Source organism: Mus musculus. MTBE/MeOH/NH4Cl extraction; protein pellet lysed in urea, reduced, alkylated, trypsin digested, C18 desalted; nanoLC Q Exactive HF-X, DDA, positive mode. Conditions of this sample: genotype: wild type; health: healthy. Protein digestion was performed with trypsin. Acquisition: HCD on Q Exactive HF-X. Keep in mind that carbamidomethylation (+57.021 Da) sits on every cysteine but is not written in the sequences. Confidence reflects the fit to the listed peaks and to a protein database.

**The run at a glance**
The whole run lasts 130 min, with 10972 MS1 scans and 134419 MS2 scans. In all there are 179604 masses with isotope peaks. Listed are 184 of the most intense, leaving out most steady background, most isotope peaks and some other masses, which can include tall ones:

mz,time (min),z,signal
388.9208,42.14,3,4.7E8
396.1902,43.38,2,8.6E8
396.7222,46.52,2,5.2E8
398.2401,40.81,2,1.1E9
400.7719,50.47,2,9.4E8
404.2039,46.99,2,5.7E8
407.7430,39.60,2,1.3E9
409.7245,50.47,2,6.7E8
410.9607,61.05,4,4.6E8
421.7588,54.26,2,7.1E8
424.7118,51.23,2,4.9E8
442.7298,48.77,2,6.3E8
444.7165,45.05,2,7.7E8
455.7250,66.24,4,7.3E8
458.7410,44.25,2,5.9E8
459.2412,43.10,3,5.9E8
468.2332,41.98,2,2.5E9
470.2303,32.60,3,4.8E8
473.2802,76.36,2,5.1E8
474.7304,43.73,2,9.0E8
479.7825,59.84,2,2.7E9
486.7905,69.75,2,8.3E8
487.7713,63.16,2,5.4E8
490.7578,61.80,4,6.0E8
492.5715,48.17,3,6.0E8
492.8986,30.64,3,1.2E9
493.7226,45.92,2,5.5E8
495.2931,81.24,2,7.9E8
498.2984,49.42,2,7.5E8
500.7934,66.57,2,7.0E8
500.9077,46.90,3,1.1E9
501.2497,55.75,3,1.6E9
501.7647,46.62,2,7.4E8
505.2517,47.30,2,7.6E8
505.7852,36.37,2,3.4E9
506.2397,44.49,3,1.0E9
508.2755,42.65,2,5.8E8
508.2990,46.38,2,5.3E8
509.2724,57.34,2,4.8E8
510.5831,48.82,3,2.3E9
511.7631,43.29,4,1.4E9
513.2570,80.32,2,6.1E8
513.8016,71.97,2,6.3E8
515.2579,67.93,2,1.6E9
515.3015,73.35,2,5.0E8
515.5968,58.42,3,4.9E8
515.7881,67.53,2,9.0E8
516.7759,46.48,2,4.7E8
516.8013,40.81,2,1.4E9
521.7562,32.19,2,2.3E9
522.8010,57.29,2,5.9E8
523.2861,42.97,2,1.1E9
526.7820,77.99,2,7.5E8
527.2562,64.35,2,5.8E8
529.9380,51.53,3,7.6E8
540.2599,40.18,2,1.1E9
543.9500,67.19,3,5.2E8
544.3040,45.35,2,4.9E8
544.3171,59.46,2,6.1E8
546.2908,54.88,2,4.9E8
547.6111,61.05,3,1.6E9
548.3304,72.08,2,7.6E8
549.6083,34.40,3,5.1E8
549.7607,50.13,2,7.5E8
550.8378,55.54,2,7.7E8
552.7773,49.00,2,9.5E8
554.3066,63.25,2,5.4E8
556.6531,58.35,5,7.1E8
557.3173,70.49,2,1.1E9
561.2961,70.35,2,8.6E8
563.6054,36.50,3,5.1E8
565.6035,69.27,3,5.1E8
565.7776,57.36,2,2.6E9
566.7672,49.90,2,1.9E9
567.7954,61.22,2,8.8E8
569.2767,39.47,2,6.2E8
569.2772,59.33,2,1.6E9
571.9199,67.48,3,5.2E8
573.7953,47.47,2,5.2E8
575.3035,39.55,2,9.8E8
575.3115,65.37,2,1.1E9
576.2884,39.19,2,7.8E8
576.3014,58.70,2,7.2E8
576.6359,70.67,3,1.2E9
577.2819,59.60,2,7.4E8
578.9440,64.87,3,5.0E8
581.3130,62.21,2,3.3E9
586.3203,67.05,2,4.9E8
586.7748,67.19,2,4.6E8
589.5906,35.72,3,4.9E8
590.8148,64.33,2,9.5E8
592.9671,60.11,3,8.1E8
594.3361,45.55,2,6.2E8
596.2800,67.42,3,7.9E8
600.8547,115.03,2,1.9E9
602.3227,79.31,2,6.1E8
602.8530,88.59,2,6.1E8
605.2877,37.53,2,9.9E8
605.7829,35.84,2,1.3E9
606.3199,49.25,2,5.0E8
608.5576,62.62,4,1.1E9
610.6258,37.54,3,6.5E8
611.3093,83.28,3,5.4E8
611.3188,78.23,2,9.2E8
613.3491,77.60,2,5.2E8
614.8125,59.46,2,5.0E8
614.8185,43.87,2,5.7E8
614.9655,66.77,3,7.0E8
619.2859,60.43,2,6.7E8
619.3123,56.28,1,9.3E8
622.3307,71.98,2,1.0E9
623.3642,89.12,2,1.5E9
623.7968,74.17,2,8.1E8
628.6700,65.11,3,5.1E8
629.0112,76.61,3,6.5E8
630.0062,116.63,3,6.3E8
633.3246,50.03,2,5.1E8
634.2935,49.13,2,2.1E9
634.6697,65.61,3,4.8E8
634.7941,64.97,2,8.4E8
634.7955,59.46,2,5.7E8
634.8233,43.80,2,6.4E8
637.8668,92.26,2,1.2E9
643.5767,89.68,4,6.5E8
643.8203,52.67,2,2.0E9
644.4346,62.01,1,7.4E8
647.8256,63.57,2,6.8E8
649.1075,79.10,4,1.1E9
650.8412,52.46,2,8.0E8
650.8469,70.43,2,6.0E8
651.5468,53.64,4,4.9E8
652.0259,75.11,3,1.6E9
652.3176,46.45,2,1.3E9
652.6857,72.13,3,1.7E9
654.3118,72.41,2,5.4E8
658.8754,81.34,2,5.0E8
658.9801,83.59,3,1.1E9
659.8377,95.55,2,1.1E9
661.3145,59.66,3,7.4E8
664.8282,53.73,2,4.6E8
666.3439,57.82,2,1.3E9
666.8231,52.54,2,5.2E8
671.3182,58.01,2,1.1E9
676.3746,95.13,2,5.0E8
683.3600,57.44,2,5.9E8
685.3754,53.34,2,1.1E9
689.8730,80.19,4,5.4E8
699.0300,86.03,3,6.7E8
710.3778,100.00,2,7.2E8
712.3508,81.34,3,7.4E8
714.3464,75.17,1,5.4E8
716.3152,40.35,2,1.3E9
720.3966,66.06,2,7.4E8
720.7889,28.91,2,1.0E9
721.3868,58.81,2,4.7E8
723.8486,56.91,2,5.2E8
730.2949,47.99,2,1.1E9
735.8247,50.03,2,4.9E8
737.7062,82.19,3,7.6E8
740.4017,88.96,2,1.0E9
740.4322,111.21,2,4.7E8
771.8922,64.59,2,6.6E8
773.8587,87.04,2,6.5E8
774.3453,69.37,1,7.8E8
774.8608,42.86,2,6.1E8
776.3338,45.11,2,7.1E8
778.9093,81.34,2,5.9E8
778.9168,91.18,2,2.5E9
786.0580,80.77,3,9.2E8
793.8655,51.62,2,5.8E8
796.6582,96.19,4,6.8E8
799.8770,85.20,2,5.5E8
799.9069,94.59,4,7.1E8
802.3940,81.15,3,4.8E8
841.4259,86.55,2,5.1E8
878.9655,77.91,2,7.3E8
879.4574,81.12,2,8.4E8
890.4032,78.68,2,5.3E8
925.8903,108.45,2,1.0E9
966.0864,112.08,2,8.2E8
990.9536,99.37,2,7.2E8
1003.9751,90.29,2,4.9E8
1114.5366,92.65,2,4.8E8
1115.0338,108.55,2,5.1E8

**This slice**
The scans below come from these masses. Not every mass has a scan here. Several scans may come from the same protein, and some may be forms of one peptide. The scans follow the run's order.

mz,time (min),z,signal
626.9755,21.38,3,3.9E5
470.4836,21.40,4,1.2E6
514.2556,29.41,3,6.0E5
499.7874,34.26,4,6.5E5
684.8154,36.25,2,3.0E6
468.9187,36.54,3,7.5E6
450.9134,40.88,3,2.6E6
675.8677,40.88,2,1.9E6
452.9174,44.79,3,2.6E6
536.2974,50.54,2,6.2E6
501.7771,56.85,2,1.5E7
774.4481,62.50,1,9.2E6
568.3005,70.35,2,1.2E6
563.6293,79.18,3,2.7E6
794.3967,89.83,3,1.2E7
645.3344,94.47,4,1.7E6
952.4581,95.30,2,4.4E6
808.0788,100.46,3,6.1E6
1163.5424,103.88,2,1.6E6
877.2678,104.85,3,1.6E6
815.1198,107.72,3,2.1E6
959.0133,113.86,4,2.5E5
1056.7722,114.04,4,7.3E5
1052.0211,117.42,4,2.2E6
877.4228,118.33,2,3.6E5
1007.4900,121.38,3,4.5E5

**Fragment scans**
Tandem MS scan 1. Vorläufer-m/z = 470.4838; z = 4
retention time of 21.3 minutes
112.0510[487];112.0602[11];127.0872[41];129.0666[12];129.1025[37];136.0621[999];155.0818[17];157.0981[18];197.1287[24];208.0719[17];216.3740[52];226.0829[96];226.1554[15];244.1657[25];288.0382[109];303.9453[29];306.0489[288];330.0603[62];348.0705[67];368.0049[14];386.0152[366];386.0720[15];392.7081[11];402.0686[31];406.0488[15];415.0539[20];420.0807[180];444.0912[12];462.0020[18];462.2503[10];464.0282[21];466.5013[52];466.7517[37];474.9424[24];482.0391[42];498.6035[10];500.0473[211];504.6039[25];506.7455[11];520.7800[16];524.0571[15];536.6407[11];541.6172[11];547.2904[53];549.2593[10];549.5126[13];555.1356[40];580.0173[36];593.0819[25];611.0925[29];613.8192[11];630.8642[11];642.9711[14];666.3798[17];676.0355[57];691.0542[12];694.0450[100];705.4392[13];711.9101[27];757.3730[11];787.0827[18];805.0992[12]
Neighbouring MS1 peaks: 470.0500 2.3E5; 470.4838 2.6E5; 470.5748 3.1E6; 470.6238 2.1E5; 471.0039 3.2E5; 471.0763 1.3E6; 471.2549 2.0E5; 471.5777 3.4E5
Candidate: NSADCATDNPKPHKVPK (good)
Peak identities:
y2 244.1657
y6 705.4392
y11++ 630.8642
y12++ 666.3798
y1-H2O 129.1025
y2-H2O 226.1554

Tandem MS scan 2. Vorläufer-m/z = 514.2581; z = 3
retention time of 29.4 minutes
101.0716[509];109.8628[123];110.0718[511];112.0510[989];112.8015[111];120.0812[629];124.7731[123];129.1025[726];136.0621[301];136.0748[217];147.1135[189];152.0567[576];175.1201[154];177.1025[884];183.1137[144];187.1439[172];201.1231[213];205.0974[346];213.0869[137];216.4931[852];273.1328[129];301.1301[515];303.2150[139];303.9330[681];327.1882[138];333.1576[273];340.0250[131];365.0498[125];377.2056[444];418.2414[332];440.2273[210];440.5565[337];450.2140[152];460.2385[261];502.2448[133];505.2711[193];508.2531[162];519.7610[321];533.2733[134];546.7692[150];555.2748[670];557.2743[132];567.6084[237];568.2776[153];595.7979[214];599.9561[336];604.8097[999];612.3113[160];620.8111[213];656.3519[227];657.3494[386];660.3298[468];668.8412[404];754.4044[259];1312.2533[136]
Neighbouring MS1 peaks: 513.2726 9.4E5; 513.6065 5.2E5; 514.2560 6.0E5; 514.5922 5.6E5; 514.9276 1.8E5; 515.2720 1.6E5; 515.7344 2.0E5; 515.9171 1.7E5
Candidate: GFQVAPDRHN[Deamidated]DRK (firm)
Peak identities:
y1 147.1135
y2 303.2150
y3 418.2414
y4 533.2733
y8++ 519.7610
y9++ 555.2748
y10++ 604.8097
y11++ 668.8412
b2 205.0974
b3 333.1576
y1-H2O 129.1025
y9-NH3++ 546.7692
y10-H2O++ 595.7979
y11-NH3++ 660.3298
a2 177.1025
precursor-H2O+++ 508.2531
APDR internal 440.2273
immonium Q 101.0716
immonium H 110.0718
immonium F 120.0812

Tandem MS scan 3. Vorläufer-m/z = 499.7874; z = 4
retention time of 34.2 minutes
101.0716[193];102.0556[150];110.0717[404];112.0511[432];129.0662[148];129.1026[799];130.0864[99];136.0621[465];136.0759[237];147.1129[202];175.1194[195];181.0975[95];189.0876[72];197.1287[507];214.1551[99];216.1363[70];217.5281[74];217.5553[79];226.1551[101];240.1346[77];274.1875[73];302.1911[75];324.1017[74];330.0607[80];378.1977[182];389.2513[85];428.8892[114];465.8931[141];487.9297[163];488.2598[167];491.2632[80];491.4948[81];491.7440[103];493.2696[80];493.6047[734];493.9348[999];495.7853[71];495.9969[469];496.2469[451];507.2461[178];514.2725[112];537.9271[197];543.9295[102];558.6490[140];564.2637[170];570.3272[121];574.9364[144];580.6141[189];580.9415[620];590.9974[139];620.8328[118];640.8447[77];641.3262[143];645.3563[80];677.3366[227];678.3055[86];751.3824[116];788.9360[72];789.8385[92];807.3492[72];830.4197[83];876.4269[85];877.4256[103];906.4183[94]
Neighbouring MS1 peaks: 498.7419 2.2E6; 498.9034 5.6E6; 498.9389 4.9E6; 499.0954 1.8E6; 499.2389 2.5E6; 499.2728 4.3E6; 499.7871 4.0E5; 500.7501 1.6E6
Candidate: KPPPPAKGPAPKPDLSAAEK (good)
Peak identities:
y1 147.1129
y8 830.4197
y13++ 640.8447
y16++ 788.9360
y17+++ 558.6490
y18+++ 590.9974
b2 226.1551
y1-H2O 129.1026
y1-NH3 130.0864
immonium E 102.0556
Probable co-eluting peptide: QIQESEHIKVENGESGSK (4+), giving y4 378.1977, y6 564.2637, y7 678.3055, y8 807.3492, y9 906.4183

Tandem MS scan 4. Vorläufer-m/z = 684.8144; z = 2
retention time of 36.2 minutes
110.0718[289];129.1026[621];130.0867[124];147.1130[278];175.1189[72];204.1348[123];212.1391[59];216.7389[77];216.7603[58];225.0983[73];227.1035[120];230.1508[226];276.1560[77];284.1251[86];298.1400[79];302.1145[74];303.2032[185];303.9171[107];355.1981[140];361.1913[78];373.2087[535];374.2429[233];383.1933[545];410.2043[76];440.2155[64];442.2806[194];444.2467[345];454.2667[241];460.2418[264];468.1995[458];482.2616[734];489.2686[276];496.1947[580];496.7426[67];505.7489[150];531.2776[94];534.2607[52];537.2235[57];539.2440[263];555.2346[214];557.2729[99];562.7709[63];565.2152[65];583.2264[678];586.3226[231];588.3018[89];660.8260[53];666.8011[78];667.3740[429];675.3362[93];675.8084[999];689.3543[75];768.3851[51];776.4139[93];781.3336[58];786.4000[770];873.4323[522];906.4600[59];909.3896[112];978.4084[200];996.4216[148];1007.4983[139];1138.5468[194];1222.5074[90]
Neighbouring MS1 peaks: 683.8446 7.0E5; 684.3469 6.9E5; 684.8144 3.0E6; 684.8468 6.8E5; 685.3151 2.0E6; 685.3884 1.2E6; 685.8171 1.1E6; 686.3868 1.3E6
Candidate: FN[Ammonia-loss]GGHSPTQSPEK (fair)
Peak identities:
y1 147.1130
y2 276.1560
y3 373.2087
y4 460.2418
y5 588.3018
y6 689.3543
y7 786.4000
y8 873.4323
y9++ 505.7489
y10++ 534.2607
y11++ 562.7709
b3 302.1145
b5 496.1947
b6 583.2264
b8 781.3336
b9 909.3896
b10 996.4216
b12 1222.5074
y1-H2O 129.1026
y1-NH3 130.0867
y3-H2O 355.1981
y7-H2O 768.3851
y9-H2O++ 496.7426
b6-H2O 565.2152
b10-H2O 978.4084
a5 468.1995
a6 555.2346
precursor-H2O++ 675.8084
HS internal 225.0983
PE internal 227.1035
immonium H 110.0718

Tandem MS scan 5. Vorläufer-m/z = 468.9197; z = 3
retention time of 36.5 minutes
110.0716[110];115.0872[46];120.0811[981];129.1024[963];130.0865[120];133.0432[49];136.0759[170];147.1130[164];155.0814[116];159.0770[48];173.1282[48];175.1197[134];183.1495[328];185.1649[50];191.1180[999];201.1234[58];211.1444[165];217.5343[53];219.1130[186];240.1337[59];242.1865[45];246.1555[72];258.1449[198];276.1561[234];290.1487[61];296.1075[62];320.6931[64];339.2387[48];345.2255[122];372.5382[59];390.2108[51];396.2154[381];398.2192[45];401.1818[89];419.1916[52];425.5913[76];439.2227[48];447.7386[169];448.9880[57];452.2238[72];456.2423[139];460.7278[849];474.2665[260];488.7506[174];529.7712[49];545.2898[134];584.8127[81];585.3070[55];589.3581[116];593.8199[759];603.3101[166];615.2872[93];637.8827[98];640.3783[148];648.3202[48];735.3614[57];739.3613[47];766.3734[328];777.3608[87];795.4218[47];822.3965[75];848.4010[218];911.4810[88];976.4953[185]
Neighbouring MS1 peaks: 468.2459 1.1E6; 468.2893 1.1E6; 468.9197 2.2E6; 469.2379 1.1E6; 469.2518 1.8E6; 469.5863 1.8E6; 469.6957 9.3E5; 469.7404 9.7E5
Candidate: AFPLKAEEKDEK (firm)
Peak identities:
y1 147.1130
y2 276.1561
y5 648.3202
y6 777.3608
y7 848.4010
y8 976.4953
y8++ 488.7506
y9++ 545.2898
y10++ 593.8199
y10+++ 396.2154
b2 219.1130
y1-H2O 129.1024
y1-NH3 130.0865
y2-H2O 258.1449
y10-H2O++ 584.8127
y10-NH3++ 585.3070
a2 191.1180
PL-CO internal 183.1495
PL internal 211.1444
LK internal 242.1865
PLK internal 339.2387
immonium F 120.0811

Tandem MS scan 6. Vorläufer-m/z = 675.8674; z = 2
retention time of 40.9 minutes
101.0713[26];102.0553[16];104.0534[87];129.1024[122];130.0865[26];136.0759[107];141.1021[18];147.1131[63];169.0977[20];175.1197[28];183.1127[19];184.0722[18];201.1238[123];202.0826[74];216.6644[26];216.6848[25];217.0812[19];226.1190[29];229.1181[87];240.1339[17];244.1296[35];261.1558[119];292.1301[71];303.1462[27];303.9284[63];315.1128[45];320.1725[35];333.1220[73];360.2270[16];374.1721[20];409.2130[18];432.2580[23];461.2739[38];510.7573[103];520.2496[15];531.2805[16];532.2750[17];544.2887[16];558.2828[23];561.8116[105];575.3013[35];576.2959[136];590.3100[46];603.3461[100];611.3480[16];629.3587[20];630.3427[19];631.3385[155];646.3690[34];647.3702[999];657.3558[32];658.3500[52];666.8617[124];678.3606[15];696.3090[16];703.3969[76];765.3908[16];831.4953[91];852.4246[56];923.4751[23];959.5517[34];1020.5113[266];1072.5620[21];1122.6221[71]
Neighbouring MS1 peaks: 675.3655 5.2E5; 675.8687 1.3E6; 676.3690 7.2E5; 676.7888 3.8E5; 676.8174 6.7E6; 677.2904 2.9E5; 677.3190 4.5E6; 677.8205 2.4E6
Candidate: EVYQKIETVNK (firm)
Peak identities:
y1 147.1131
y2 261.1558
y3 360.2270
y4 461.2739
y5 590.3100
y6 703.3969
y7 831.4953
y8 959.5517
y9 1122.6221
y9++ 561.8116
y10++ 611.3480
b2 229.1181
b4 520.2496
y1-H2O 129.1024
y1-NH3 130.0865
y2-NH3 244.1296
b3-H2O 374.1721
b9-H2O 1072.5620
a1 102.0553
a2 201.1238
precursor-H2O++ 666.8617
immonium Q 101.0713
immonium Y 136.0759

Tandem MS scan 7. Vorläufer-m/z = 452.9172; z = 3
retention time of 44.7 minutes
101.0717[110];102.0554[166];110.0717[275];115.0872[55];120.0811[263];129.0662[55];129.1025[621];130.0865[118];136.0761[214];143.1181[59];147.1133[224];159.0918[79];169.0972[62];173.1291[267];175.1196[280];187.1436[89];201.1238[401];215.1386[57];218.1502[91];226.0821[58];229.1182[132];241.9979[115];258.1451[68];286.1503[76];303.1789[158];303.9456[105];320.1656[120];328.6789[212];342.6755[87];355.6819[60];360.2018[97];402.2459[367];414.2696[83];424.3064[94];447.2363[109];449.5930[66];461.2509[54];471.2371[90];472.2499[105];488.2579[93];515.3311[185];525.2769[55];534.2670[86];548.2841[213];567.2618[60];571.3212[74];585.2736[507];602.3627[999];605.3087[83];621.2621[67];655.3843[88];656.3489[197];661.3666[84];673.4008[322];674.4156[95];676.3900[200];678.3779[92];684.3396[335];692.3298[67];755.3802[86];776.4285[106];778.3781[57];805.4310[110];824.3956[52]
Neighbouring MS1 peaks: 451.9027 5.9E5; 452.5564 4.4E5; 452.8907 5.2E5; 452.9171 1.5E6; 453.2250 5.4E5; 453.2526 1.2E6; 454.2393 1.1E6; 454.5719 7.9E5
Candidate: ERQGNVASLVQR (firm)
Peak identities:
y1 175.1196
y2 303.1789
y3 402.2459
y4 515.3311
y5 602.3627
y6 673.4008
b2 286.1503
b4 471.2371
b5 585.2736
b6 684.3396
b6++ 342.6755
b7 755.3802
y6-H2O 655.3843
b5-H2O 567.2618
b8-H2O 824.3956
a1 102.0554
a6 656.3489
precursor-NH3+++ 447.2363
VAS internal 258.1451
immonium Q 101.0717

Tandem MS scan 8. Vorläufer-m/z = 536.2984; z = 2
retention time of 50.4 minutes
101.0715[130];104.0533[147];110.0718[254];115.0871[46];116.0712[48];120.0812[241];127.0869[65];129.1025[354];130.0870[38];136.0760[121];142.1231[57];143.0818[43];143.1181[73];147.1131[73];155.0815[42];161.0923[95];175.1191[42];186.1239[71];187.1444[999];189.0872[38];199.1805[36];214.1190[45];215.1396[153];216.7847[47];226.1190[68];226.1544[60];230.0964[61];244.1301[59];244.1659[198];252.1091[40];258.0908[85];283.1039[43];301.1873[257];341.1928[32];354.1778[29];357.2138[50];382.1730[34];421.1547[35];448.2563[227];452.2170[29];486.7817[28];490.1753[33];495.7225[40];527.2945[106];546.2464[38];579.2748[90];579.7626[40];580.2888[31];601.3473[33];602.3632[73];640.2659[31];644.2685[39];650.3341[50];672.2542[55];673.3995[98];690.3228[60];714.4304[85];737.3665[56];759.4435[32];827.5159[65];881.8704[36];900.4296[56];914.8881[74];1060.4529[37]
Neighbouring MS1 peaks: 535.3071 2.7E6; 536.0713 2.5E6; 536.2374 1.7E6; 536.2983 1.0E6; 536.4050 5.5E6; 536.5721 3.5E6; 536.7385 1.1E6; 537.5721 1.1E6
Compared with scan 7, the neutral mass is about 285.15 Da lighter. Shared peaks include that scan's y1, y5 and y6.
Candidate: QGNVASLVQR (good)
Peak identities:
y1 175.1191
y5 602.3632
y6 673.3995
b3-NH3 283.1039
b4-NH3 382.1730
b5-H2O 452.2170
a1 101.0715
precursor-H2O++ 527.2945

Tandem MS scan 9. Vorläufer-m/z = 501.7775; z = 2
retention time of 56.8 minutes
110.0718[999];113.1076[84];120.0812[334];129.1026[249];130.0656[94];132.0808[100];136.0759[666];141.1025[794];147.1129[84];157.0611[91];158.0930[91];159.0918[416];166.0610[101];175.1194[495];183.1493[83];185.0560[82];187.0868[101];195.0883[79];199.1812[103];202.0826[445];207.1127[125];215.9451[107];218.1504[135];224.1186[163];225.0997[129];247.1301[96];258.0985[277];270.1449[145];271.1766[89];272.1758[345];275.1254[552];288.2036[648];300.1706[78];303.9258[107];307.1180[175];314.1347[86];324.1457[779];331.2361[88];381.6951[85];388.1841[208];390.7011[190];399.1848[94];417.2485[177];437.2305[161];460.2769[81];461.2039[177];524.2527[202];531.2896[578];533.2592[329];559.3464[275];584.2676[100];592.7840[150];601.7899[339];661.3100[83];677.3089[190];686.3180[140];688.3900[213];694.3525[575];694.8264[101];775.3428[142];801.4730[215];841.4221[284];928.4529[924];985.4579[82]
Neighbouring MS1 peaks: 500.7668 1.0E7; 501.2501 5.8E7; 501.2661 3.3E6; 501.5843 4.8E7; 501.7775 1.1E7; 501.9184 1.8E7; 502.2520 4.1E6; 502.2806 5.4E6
Candidate: SNLEVEIAK (good)
Peak identities:
y1 147.1129
y2 218.1504
y3 331.2361
y4 460.2769
y5 559.3464
y6 688.3900
y7 801.4730
b2 202.0826
y1-H2O 129.1026
b2-NH3 185.0560
Probable co-eluting peptide: IWHHSFYNELR (3+), giving y1 175.1194, y2 288.2036, b2 300.1706, y3 417.2485, b3 437.2305, y4 531.2896, y5 694.3525, y6 841.4221, y7 928.4529

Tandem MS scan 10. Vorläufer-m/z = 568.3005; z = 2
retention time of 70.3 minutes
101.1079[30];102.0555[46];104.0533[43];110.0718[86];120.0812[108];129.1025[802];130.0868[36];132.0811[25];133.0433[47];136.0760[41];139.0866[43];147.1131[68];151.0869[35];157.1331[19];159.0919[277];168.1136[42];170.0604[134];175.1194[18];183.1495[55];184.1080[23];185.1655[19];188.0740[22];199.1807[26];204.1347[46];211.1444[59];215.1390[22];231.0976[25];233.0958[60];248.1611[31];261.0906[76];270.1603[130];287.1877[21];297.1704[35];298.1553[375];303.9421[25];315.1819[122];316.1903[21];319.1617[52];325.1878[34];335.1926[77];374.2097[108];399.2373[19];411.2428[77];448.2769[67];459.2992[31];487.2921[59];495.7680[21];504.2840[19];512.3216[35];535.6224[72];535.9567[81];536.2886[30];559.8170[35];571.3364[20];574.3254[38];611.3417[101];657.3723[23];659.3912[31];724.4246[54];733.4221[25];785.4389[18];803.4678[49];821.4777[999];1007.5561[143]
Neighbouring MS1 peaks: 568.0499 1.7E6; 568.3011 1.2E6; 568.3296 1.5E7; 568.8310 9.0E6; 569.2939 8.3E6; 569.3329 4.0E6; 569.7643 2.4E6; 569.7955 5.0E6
Candidate: no confident match
Several fragments fit a peptide of similar m/z: KWPLYLSTK (2+), giving y1 147.1131, y2 248.1611, b2 315.1819, y3 335.1926, y4 448.2769, y5 611.3417, y6 724.4246, y7 821.4777, y8 1007.5561

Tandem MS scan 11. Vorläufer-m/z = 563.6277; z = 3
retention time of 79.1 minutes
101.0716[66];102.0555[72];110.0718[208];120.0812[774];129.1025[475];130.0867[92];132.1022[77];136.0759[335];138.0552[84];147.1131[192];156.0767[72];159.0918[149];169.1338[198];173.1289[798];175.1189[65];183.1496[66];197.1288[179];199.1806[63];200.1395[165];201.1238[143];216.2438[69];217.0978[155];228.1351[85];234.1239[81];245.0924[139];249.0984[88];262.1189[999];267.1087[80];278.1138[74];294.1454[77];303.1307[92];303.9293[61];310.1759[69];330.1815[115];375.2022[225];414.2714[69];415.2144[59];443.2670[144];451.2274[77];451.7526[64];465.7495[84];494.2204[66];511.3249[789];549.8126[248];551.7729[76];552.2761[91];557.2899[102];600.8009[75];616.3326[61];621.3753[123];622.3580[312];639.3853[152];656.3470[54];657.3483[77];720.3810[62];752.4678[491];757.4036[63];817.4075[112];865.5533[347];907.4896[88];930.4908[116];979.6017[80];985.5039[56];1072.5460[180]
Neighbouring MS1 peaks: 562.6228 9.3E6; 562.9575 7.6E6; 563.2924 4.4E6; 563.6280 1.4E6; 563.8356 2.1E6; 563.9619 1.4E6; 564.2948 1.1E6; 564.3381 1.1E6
Candidate: SISTNISDLTLQHMK as its M+1 isotope (good)
Peak identities:
y1 147.1131
y3 415.2144
y6 757.4036
y8 985.5039
y9 1072.5460
b2 201.1238
b6 616.3326
y1-H2O 129.1025
y1-NH3 130.0867
a2 173.1289
precursor-H2O+++ 557.2899
immonium Q 101.0716
immonium H 110.0718

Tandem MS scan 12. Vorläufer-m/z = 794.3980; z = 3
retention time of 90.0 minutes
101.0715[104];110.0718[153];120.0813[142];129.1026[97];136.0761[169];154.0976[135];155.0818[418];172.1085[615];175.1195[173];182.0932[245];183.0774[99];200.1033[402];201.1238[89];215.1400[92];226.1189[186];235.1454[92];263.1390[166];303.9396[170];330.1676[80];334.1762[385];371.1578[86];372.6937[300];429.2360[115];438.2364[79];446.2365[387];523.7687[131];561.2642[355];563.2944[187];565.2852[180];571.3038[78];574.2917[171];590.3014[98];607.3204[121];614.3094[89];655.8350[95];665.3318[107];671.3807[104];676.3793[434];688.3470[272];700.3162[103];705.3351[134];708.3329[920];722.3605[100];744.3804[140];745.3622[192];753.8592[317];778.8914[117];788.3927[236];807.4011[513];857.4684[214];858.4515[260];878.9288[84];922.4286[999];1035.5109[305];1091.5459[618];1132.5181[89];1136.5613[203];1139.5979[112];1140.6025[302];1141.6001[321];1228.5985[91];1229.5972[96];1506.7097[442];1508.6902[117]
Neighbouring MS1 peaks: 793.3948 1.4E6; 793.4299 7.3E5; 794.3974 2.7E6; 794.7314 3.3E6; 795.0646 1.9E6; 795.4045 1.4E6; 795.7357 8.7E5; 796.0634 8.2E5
Candidate: QAPQTVHLPSGETLDVFDAAER (firm)
Peak identities:
y1 175.1195
y4 446.2365
y5 561.2642
y6 708.3329
y7 807.4011
y8 922.4286
y9 1035.5109
y10 1136.5613
y13++ 705.3351
y14 1506.7097
y14++ 753.8592
y16++ 878.9288
y20++ 1091.5459
b2 200.1033
b8++ 438.2364
b2-H2O 182.0932
b2-NH3 183.0774
b6-H2O 607.3204
b7-H2O 744.3804
b7-NH3 745.3622
b7-H2O++ 372.6937
b8-H2O 857.4684
b8-NH3 858.4515
b8-H2O++ 429.2360
b12-NH3 1228.5985
b12-H2O++ 614.3094
b13-NH3++ 665.3318
b15-H2O++ 778.8914
a1 101.0715
a2 172.1085
precursor-H2O+++ 788.3927
TV internal 201.1238
TL internal 215.1400
PQ internal 226.1189
TLD internal 330.1676
PSGE internal 371.1578
PQTVH internal 563.2944
PQTVHL internal 676.3793
immonium H 110.0718
immonium F 120.0813
b12-NH3 M+1 1229.5972

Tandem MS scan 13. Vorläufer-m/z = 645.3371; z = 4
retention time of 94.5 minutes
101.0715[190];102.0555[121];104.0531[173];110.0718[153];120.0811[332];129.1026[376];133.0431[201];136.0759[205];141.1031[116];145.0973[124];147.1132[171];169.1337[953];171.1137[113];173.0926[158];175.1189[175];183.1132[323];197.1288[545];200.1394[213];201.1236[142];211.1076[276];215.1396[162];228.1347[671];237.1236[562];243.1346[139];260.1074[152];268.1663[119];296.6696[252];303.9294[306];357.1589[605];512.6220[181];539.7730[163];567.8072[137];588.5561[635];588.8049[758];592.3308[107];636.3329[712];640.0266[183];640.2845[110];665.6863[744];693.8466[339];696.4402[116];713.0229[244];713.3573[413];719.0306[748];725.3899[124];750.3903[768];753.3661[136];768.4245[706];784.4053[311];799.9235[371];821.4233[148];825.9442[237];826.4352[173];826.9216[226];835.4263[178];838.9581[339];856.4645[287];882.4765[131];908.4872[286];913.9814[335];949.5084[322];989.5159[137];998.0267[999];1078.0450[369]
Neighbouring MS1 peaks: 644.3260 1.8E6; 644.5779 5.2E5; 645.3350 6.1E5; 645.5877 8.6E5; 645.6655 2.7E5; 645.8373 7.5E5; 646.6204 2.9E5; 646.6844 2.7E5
Candidate: INPVCPADLVIDHSIQVDFNRR (firm)
Peak identities:
y1 175.1189
y4 592.3308
y4++ 296.6696
y9++ 567.8072
y10++ 636.3329
y11++ 693.8466
y12++ 750.3903
y13++ 799.9235
y14++ 856.4645
y15++ 913.9814
y16++ 949.5084
y17++ 998.0267
y17+++ 665.6863
y18++ 1078.0450
y18+++ 719.0306
y20+++ 784.4053
y20++++ 588.5561
b2 228.1347
y17-NH3++ 989.5159
b2-NH3 211.1076
a2 200.1394
PV-CO internal 169.1337
SI-H2O internal 183.1132
PV internal 197.1288
SI internal 201.1236
VC internal 260.1074
PVC internal 357.1589
immonium Q 101.0715
immonium H 110.0718
immonium F 120.0811
immonium C(cam) 133.0431
y20++++ M+1 588.8049

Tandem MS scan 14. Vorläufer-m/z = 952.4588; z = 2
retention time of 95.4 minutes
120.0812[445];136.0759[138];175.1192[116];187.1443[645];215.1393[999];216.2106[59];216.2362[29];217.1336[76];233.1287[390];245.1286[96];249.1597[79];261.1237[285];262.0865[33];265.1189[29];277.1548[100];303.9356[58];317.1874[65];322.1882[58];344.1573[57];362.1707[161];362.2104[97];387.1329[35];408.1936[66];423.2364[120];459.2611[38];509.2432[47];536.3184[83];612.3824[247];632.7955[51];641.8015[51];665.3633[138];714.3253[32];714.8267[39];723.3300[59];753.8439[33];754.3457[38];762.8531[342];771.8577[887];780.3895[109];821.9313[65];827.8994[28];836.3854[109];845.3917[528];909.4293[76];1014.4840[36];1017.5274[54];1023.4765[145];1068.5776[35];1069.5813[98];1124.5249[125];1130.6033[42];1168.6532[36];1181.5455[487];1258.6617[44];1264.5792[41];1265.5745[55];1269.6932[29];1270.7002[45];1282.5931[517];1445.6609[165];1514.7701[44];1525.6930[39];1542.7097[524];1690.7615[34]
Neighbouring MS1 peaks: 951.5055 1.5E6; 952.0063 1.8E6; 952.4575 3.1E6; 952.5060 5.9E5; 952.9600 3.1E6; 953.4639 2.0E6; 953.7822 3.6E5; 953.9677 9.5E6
Candidate: TLFPYTGTNEDELTFR (firm)
Peak identities:
y1 175.1192
y2 322.1882
y3 423.2364
y4 536.3184
y5 665.3633
y7 909.4293
y8 1023.4765
y10 1181.5455
y11 1282.5931
y11++ 641.8015
y12 1445.6609
y12++ 723.3300
y13 1542.7097
y13++ 771.8577
y14++ 845.3917
b2 215.1393
b3 362.2104
b4 459.2611
b7 780.3895
b10 1124.5249
y11-H2O 1264.5792
y11-NH3 1265.5745
y11-H2O++ 632.7955
y12-H2O++ 714.3253
y13-NH3 1525.6930
y13-H2O++ 762.8531
y14-H2O++ 836.3854
a2 187.1443
FP-CO internal 217.1336
PY-CO internal 233.1287
FP internal 245.1286
PY internal 261.1237
YT internal 265.1189
PYT internal 362.1707
FPY internal 408.1936
FPYT internal 509.2432
immonium F 120.0812
immonium Y 136.0759
y12-H2O++ M+1 714.8267

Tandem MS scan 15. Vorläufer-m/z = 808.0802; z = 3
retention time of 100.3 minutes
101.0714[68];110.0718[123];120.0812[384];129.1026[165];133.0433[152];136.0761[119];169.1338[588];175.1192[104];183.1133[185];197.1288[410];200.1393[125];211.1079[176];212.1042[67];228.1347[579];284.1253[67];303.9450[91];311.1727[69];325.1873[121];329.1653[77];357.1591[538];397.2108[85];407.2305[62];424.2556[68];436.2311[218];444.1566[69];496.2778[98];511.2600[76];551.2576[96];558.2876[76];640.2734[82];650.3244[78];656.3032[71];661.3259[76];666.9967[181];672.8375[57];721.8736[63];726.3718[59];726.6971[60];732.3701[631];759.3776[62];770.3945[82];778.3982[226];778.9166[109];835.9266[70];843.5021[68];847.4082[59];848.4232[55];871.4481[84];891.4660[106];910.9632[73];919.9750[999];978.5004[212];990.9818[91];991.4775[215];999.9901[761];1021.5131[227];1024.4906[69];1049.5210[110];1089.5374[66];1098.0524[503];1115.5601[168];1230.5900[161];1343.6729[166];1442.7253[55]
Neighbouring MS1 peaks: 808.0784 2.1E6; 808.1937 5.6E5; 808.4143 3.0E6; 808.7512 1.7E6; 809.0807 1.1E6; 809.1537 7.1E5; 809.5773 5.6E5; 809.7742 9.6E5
Against scan 13, this peptide measures about 156.10 Da lighter. Recurring here: scan 13's b2 and y1. Moved by the same mass, divided by the ion's charge: scan 13's y4 to 436.2311 (y3 here), y10++ to 558.2876 (y9++ here), y13++ to 721.8736 (y12++ here), y15++ to 835.9266 (y14++ here), y16++ to 871.4481 (y15++ here).
Candidate: INPVCPADLVIDHSIQVDFNR (firm)
Peak identities:
y1 175.1192
y3 436.2311
y4 551.2576
y5 650.3244
y7 891.4660
y8 978.5004
y9 1115.5601
y9++ 558.2876
y10 1230.5900
y11 1343.6729
y12++ 721.8736
y14++ 835.9266
y15++ 871.4481
y16++ 919.9750
y17++ 999.9901
y18++ 1049.5210
y19++ 1098.0524
y19+++ 732.3701
b2 228.1347
b3 325.1873
b4 424.2556
y16-H2O++ 910.9632
y17-H2O++ 990.9818
y17-NH3++ 991.4775
y19-NH3++ 1089.5374
b2-NH3 211.1079
b4-NH3 407.2305
a2 200.1393
PV-CO internal 169.1338
PV internal 197.1288
NP internal 212.1042
PAD internal 284.1253
NPV internal 311.1727
PVC internal 357.1591
PADL internal 397.2108
CPAD internal 444.1566
PADLV internal 496.2778
PVCPAD internal 640.2734
immonium Q 101.0714
immonium H 110.0718
immonium F 120.0812
immonium C(cam) 133.0433

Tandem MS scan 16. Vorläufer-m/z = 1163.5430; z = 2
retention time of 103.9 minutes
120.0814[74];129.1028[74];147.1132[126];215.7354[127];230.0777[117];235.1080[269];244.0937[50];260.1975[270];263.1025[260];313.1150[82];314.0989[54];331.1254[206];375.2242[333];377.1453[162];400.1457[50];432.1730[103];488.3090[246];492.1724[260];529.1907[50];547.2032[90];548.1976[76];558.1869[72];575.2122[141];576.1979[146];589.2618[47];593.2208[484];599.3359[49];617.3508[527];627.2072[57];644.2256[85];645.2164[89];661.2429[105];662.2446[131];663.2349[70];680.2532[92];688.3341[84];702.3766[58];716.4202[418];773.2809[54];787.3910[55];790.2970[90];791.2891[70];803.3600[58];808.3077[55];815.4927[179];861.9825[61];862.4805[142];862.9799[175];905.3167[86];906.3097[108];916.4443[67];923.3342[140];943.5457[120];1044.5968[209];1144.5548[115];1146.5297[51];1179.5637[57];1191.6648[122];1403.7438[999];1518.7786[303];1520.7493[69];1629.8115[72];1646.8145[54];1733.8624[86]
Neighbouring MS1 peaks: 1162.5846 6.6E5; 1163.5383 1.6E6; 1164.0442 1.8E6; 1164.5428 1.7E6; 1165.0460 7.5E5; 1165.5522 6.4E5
Candidate: DFNDTSQDPDFTQVVELDLK (firm)
Peak identities:
y1 147.1132
y2 260.1975
y3 375.2242
y4 488.3090
y5 617.3508
y6 716.4202
y7 815.4927
y8 943.5457
y9 1044.5968
y10 1191.6648
y12 1403.7438
y12++ 702.3766
y13 1518.7786
y14 1646.8145
y15 1733.8624
b2 263.1025
b3 377.1453
b4 492.1724
b5 593.2208
b6 680.2532
b7 808.3077
b8 923.3342
y1-H2O 129.1028
y5-H2O 599.3359
y14-NH3 1629.8115
b5-H2O 575.2122
b5-NH3 576.1979
b6-H2O 662.2446
b7-H2O 790.2970
b7-NH3 791.2891
b8-NH3 906.3097
a2 235.1080
ND internal 230.0777
QD internal 244.0937
NDT-H2O internal 313.1150
NDT internal 331.1254
DTSQ internal 432.1730
PDFTQ internal 589.2618
PDFTQV internal 688.3341
immonium F 120.0814

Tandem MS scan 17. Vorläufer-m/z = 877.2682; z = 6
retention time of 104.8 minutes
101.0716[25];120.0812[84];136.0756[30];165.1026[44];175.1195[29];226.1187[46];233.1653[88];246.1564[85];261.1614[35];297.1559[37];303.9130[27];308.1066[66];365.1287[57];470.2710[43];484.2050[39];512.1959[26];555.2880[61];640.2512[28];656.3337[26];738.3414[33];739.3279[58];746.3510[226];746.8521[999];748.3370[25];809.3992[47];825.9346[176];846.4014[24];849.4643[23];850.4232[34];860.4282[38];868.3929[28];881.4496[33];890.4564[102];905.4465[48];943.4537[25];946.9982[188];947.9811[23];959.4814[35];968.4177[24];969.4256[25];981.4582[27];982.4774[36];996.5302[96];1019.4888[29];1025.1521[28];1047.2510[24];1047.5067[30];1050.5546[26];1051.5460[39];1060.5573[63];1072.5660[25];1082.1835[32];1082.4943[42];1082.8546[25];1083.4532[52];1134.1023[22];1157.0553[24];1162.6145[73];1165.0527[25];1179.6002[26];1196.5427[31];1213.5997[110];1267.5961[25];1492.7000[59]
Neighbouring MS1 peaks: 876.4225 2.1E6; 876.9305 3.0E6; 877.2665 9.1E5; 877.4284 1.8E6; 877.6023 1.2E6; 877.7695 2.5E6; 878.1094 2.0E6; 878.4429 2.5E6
Candidate: none found

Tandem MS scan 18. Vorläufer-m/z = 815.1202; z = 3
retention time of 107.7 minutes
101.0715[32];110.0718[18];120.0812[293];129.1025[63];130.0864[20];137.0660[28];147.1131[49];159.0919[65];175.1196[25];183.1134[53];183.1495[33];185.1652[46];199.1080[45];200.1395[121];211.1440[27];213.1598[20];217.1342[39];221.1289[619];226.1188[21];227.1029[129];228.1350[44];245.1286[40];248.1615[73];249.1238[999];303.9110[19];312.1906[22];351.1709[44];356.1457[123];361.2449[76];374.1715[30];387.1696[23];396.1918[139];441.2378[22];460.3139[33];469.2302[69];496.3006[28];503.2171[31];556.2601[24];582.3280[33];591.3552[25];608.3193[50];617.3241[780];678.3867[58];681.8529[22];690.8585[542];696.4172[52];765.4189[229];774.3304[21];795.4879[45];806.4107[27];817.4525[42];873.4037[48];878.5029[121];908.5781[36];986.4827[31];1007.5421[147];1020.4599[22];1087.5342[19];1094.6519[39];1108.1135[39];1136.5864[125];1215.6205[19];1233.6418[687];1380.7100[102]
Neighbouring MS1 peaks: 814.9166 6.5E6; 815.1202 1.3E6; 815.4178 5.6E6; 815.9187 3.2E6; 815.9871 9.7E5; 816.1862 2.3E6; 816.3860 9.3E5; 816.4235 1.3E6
Candidate: QVPLTAQAPQWQWLVSIHAIR as its M+1 isotope (good)
Peak identities:
y1 175.1196
y4 496.3006
y6 696.4172
y7 795.4879
y8 908.5781
y9 1094.6519
y13++ 817.4525
y19++ 1108.1135
b2 228.1350
a1 101.0715
a2 200.1395
immonium H 110.0718
immonium W 159.0919

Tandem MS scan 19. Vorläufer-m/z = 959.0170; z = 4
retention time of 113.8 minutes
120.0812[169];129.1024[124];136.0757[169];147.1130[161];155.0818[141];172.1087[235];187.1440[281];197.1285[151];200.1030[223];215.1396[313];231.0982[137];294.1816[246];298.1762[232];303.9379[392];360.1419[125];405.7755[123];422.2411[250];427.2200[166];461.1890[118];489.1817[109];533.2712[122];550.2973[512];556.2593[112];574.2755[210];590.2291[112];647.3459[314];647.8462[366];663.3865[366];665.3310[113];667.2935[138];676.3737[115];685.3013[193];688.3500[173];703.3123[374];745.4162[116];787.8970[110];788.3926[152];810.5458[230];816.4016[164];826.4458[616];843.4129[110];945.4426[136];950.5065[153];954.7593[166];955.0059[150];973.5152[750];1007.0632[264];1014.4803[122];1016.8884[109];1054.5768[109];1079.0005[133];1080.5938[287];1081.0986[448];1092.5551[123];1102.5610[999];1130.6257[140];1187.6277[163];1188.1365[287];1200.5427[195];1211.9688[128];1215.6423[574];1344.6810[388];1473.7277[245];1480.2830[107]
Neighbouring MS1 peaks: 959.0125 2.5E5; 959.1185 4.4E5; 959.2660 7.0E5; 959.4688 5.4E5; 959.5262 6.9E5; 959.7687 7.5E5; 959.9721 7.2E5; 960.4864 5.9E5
Candidate: QAPQTVHLPSGETLDVFDAAERYQQAGLPLIVLAGK (tentative)
Peak identities:
y1 147.1130
y8 810.5458
y8++ 405.7755
y19++ 1007.0632
y20++ 1080.5938
b2 200.1030
b15++ 787.8970
b22+++ 788.3926
y1-H2O 129.1024
b13-NH3++ 665.3310
a2 172.1087
precursor-NH3++++ 954.7593
immonium F 120.0812
immonium Y 136.0757
precursor-NH3++++ M+1 955.0059
y20++ M+1 1081.0986

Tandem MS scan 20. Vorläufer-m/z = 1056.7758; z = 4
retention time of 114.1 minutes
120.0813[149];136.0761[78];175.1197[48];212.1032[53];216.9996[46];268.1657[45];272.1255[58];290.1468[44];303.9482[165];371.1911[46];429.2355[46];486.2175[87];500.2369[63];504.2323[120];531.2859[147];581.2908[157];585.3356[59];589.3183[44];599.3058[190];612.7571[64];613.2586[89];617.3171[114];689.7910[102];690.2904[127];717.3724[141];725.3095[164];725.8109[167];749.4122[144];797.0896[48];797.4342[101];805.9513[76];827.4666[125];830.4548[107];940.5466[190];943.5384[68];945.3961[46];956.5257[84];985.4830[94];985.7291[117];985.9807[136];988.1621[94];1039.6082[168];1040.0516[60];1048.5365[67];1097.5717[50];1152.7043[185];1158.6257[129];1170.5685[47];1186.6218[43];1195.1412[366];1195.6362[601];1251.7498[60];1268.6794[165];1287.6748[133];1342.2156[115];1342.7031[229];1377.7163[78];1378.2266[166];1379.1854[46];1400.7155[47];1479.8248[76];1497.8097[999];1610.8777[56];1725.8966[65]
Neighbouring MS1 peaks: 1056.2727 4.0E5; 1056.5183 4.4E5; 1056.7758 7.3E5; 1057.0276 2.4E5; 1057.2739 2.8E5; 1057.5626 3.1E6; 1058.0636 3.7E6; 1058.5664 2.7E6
Candidate: ATIANM[Oxidation]CPEYGATAAFFPVDEVSIAYLLQTGREEDKVK as its M+3 isotope (speculative) / ATIANMCP[Oxidation]EYGATAAFFPVDEVSIAYLLQTGREEDKVK as its M+3 isotope (speculative) / ATIANM[Oxidation]CPEYGATAAFFPVDEVSIAYLLQ[Deamidated]TGREEDKVK as its M+2 isotope (speculative)
Peak identities (best match):
y9++ 531.2859
y21++ 1195.1412
y21+++ 797.0896
y22++ 1268.6794
y23++ 1342.2156
y24++ 1377.7163
y21-NH3++ 1186.6218
b3-H2O 268.1657
immonium F 120.0813
immonium Y 136.0761
y21++ M+1 1195.6362
y24++ M+1 1378.2266

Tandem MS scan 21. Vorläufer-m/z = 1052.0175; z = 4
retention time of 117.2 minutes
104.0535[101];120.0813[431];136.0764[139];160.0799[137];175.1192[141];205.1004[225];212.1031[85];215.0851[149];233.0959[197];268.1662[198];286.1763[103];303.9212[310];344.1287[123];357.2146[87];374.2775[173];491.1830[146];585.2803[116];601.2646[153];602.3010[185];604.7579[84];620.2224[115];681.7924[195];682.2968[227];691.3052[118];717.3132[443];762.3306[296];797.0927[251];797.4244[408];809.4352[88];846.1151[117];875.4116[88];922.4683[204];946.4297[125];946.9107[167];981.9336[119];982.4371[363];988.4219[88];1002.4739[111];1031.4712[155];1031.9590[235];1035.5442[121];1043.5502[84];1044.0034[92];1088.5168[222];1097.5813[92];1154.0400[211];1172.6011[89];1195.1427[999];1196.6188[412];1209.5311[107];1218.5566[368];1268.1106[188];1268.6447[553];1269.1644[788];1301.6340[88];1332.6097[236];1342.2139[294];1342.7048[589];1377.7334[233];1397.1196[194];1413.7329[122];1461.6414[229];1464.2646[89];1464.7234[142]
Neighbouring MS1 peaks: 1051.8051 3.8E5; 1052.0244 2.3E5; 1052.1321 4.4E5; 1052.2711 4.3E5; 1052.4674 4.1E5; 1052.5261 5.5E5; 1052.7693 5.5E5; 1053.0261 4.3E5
Candidate: ATIANMCPEYGATAAFFPVDEVSIAYLLQTGREEDKVK (good)
Peak identities:
y3 374.2775
y21++ 1195.1427
y21+++ 797.0927
y22+++ 846.1151
y23++ 1342.2139
y24++ 1377.7334
b3 286.1763
b4 357.2146
b6 602.3010
b7 762.3306
b9 988.4219
y9-H2O 1043.5502
y10-NH3 1172.6011
b3-H2O 268.1662
b6-NH3 585.2803
immonium M 104.0535
immonium F 120.0813
immonium Y 136.0764
y21+++ M+1 797.4244
y23++ M+1 1342.7048

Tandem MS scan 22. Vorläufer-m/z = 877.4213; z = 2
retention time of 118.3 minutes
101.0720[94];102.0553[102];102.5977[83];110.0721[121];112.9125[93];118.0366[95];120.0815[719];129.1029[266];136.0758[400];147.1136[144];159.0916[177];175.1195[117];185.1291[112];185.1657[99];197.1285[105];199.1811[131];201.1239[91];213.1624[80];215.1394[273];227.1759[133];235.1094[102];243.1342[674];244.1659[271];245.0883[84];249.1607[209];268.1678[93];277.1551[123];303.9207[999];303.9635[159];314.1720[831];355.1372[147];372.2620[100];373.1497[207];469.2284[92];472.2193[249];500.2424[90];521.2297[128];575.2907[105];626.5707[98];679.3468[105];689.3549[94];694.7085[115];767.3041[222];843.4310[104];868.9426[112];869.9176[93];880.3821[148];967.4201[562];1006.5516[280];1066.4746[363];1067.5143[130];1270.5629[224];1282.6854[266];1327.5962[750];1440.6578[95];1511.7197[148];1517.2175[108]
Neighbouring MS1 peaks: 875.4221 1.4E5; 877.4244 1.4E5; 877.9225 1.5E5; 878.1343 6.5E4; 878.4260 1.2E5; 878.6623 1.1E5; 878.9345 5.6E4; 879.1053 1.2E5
Candidate: IEALGGFVSLMDCWR (firm)
Peak identities:
y1 175.1195
y3 521.2297
y5 767.3041
y6 880.3821
y7 967.4201
y8 1066.4746
y10 1270.5629
y11 1327.5962
y13 1511.7197
b2 243.1342
b3 314.1720
a2 215.1394
AL internal 185.1291
SL internal 201.1239
immonium E 102.0553
immonium F 120.0815
immonium W 159.0916

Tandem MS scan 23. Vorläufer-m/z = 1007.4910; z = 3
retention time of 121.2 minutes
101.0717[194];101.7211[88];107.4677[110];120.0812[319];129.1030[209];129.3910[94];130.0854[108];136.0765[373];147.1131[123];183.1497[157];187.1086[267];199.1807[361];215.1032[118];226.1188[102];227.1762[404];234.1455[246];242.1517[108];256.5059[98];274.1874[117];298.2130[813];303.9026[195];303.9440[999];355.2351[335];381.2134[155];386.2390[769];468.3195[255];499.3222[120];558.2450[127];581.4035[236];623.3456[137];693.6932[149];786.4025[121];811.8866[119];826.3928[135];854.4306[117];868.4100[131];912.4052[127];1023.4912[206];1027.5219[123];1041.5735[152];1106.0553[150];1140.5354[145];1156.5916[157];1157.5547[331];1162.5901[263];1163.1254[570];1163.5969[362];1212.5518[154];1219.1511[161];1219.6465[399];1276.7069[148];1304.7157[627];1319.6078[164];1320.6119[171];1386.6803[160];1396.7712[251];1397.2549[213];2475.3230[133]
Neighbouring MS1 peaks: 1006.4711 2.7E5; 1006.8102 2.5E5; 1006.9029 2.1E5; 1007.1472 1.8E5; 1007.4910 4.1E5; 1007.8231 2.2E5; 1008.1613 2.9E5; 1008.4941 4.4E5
Candidate: KSCTLYVGNLSFYTTEEQIYELFSK (good)
Peak identities:
y1 147.1131
y2 234.1455
y3 381.2134
y5 623.3456
y6 786.4025
y9 1156.5916
y11 1386.6803
b9 1023.4912
y1-H2O 129.1030
y1-NH3 130.0854
immonium Q 101.0717
immonium F 120.0812
immonium Y 136.0765

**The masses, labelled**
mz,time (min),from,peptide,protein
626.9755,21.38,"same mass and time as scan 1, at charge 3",NSADCATDNPKPHKVPK,Atrx
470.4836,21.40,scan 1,NSADCATDNPKPHKVPK,Atrx
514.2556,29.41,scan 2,GFQVAPDRHN[Deamidated]DRK,Aco1
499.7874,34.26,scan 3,KPPPPAKGPAPKPDLSAAEK,Cd2ap
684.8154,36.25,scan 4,FN[Ammonia-loss]GGHSPTQSPEK (uncertain),"Cd2ap, if the peptide is right"
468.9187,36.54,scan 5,AFPLKAEEKDEK,Cd2ap
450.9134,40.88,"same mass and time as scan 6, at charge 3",EVYQKIETVNK,Aco1
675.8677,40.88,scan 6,EVYQKIETVNK,Aco1
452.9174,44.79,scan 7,ERQGNVASLVQR,Cd2ap
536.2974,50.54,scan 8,QGNVASLVQR,Cd2ap
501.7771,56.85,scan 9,SNLEVEIAK,Cd2ap
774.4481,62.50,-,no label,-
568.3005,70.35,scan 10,no label,-
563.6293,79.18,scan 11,SISTNISDLTLQHMK as its M+1 isotope,Sntg2
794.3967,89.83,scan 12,QAPQTVHLPSGETLDVFDAAER,Aco1
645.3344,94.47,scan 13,INPVCPADLVIDHSIQVDFNRR,Aco1
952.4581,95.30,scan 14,TLFPYTGTNEDELTFR,Cd2ap
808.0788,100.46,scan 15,INPVCPADLVIDHSIQVDFNR,Aco1
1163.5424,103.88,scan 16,DFNDTSQDPDFTQVVELDLK,Aco1
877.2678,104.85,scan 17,no label,-
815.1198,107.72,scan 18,QVPLTAQAPQWQWLVSIHAIR as its M+1 isotope,Ppm1f
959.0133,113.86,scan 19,QAPQTVHLPSGETLDVFDAAERYQQAGLPLIVLAGK (uncertain),"Aco1, if the peptide is right"
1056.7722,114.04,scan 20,ATIANM[Oxidation]CPEYGATAAFFPVDEVSIAYLLQTGREEDKVK as its M+3 isotope (only a guess),"Aco1, if the peptide is right"
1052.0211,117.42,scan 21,ATIANMCPEYGATAAFFPVDEVSIAYLLQTGREEDKVK,Aco1
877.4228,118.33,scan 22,IEALGGFVSLMDCWR,Ppm1f
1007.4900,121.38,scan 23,KSCTLYVGNLSFYTTEEQIYELFSK,Ncbp2

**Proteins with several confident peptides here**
- Scans 2, 6, 12, 13, 15, 16 and 21: 7 peptides of Cytoplasmic aconitate hydratase (Aco1, P28271). These scans cover residues 114-135, 294-331, 345-364, 401-413, 611-621 and 737-758 of its 889 residues. Scans 19 and 20 may belong here too.
- Scans 3, 5, 7, 8, 9 and 14: 6 peptides of CD2-associated protein (Cd2ap, Q9JLQ0). These scans cover residues 73-84, 276-291, 340-359, 361-372 and 621-629 of its 637 residues. Scan 4 may belong here too.
- Scans 18 and 22: 2 peptides of Protein phosphatase 1F (Ppm1f, Q8CGA0). These scans cover residues 140-160 and 300-314 of its 452 residues.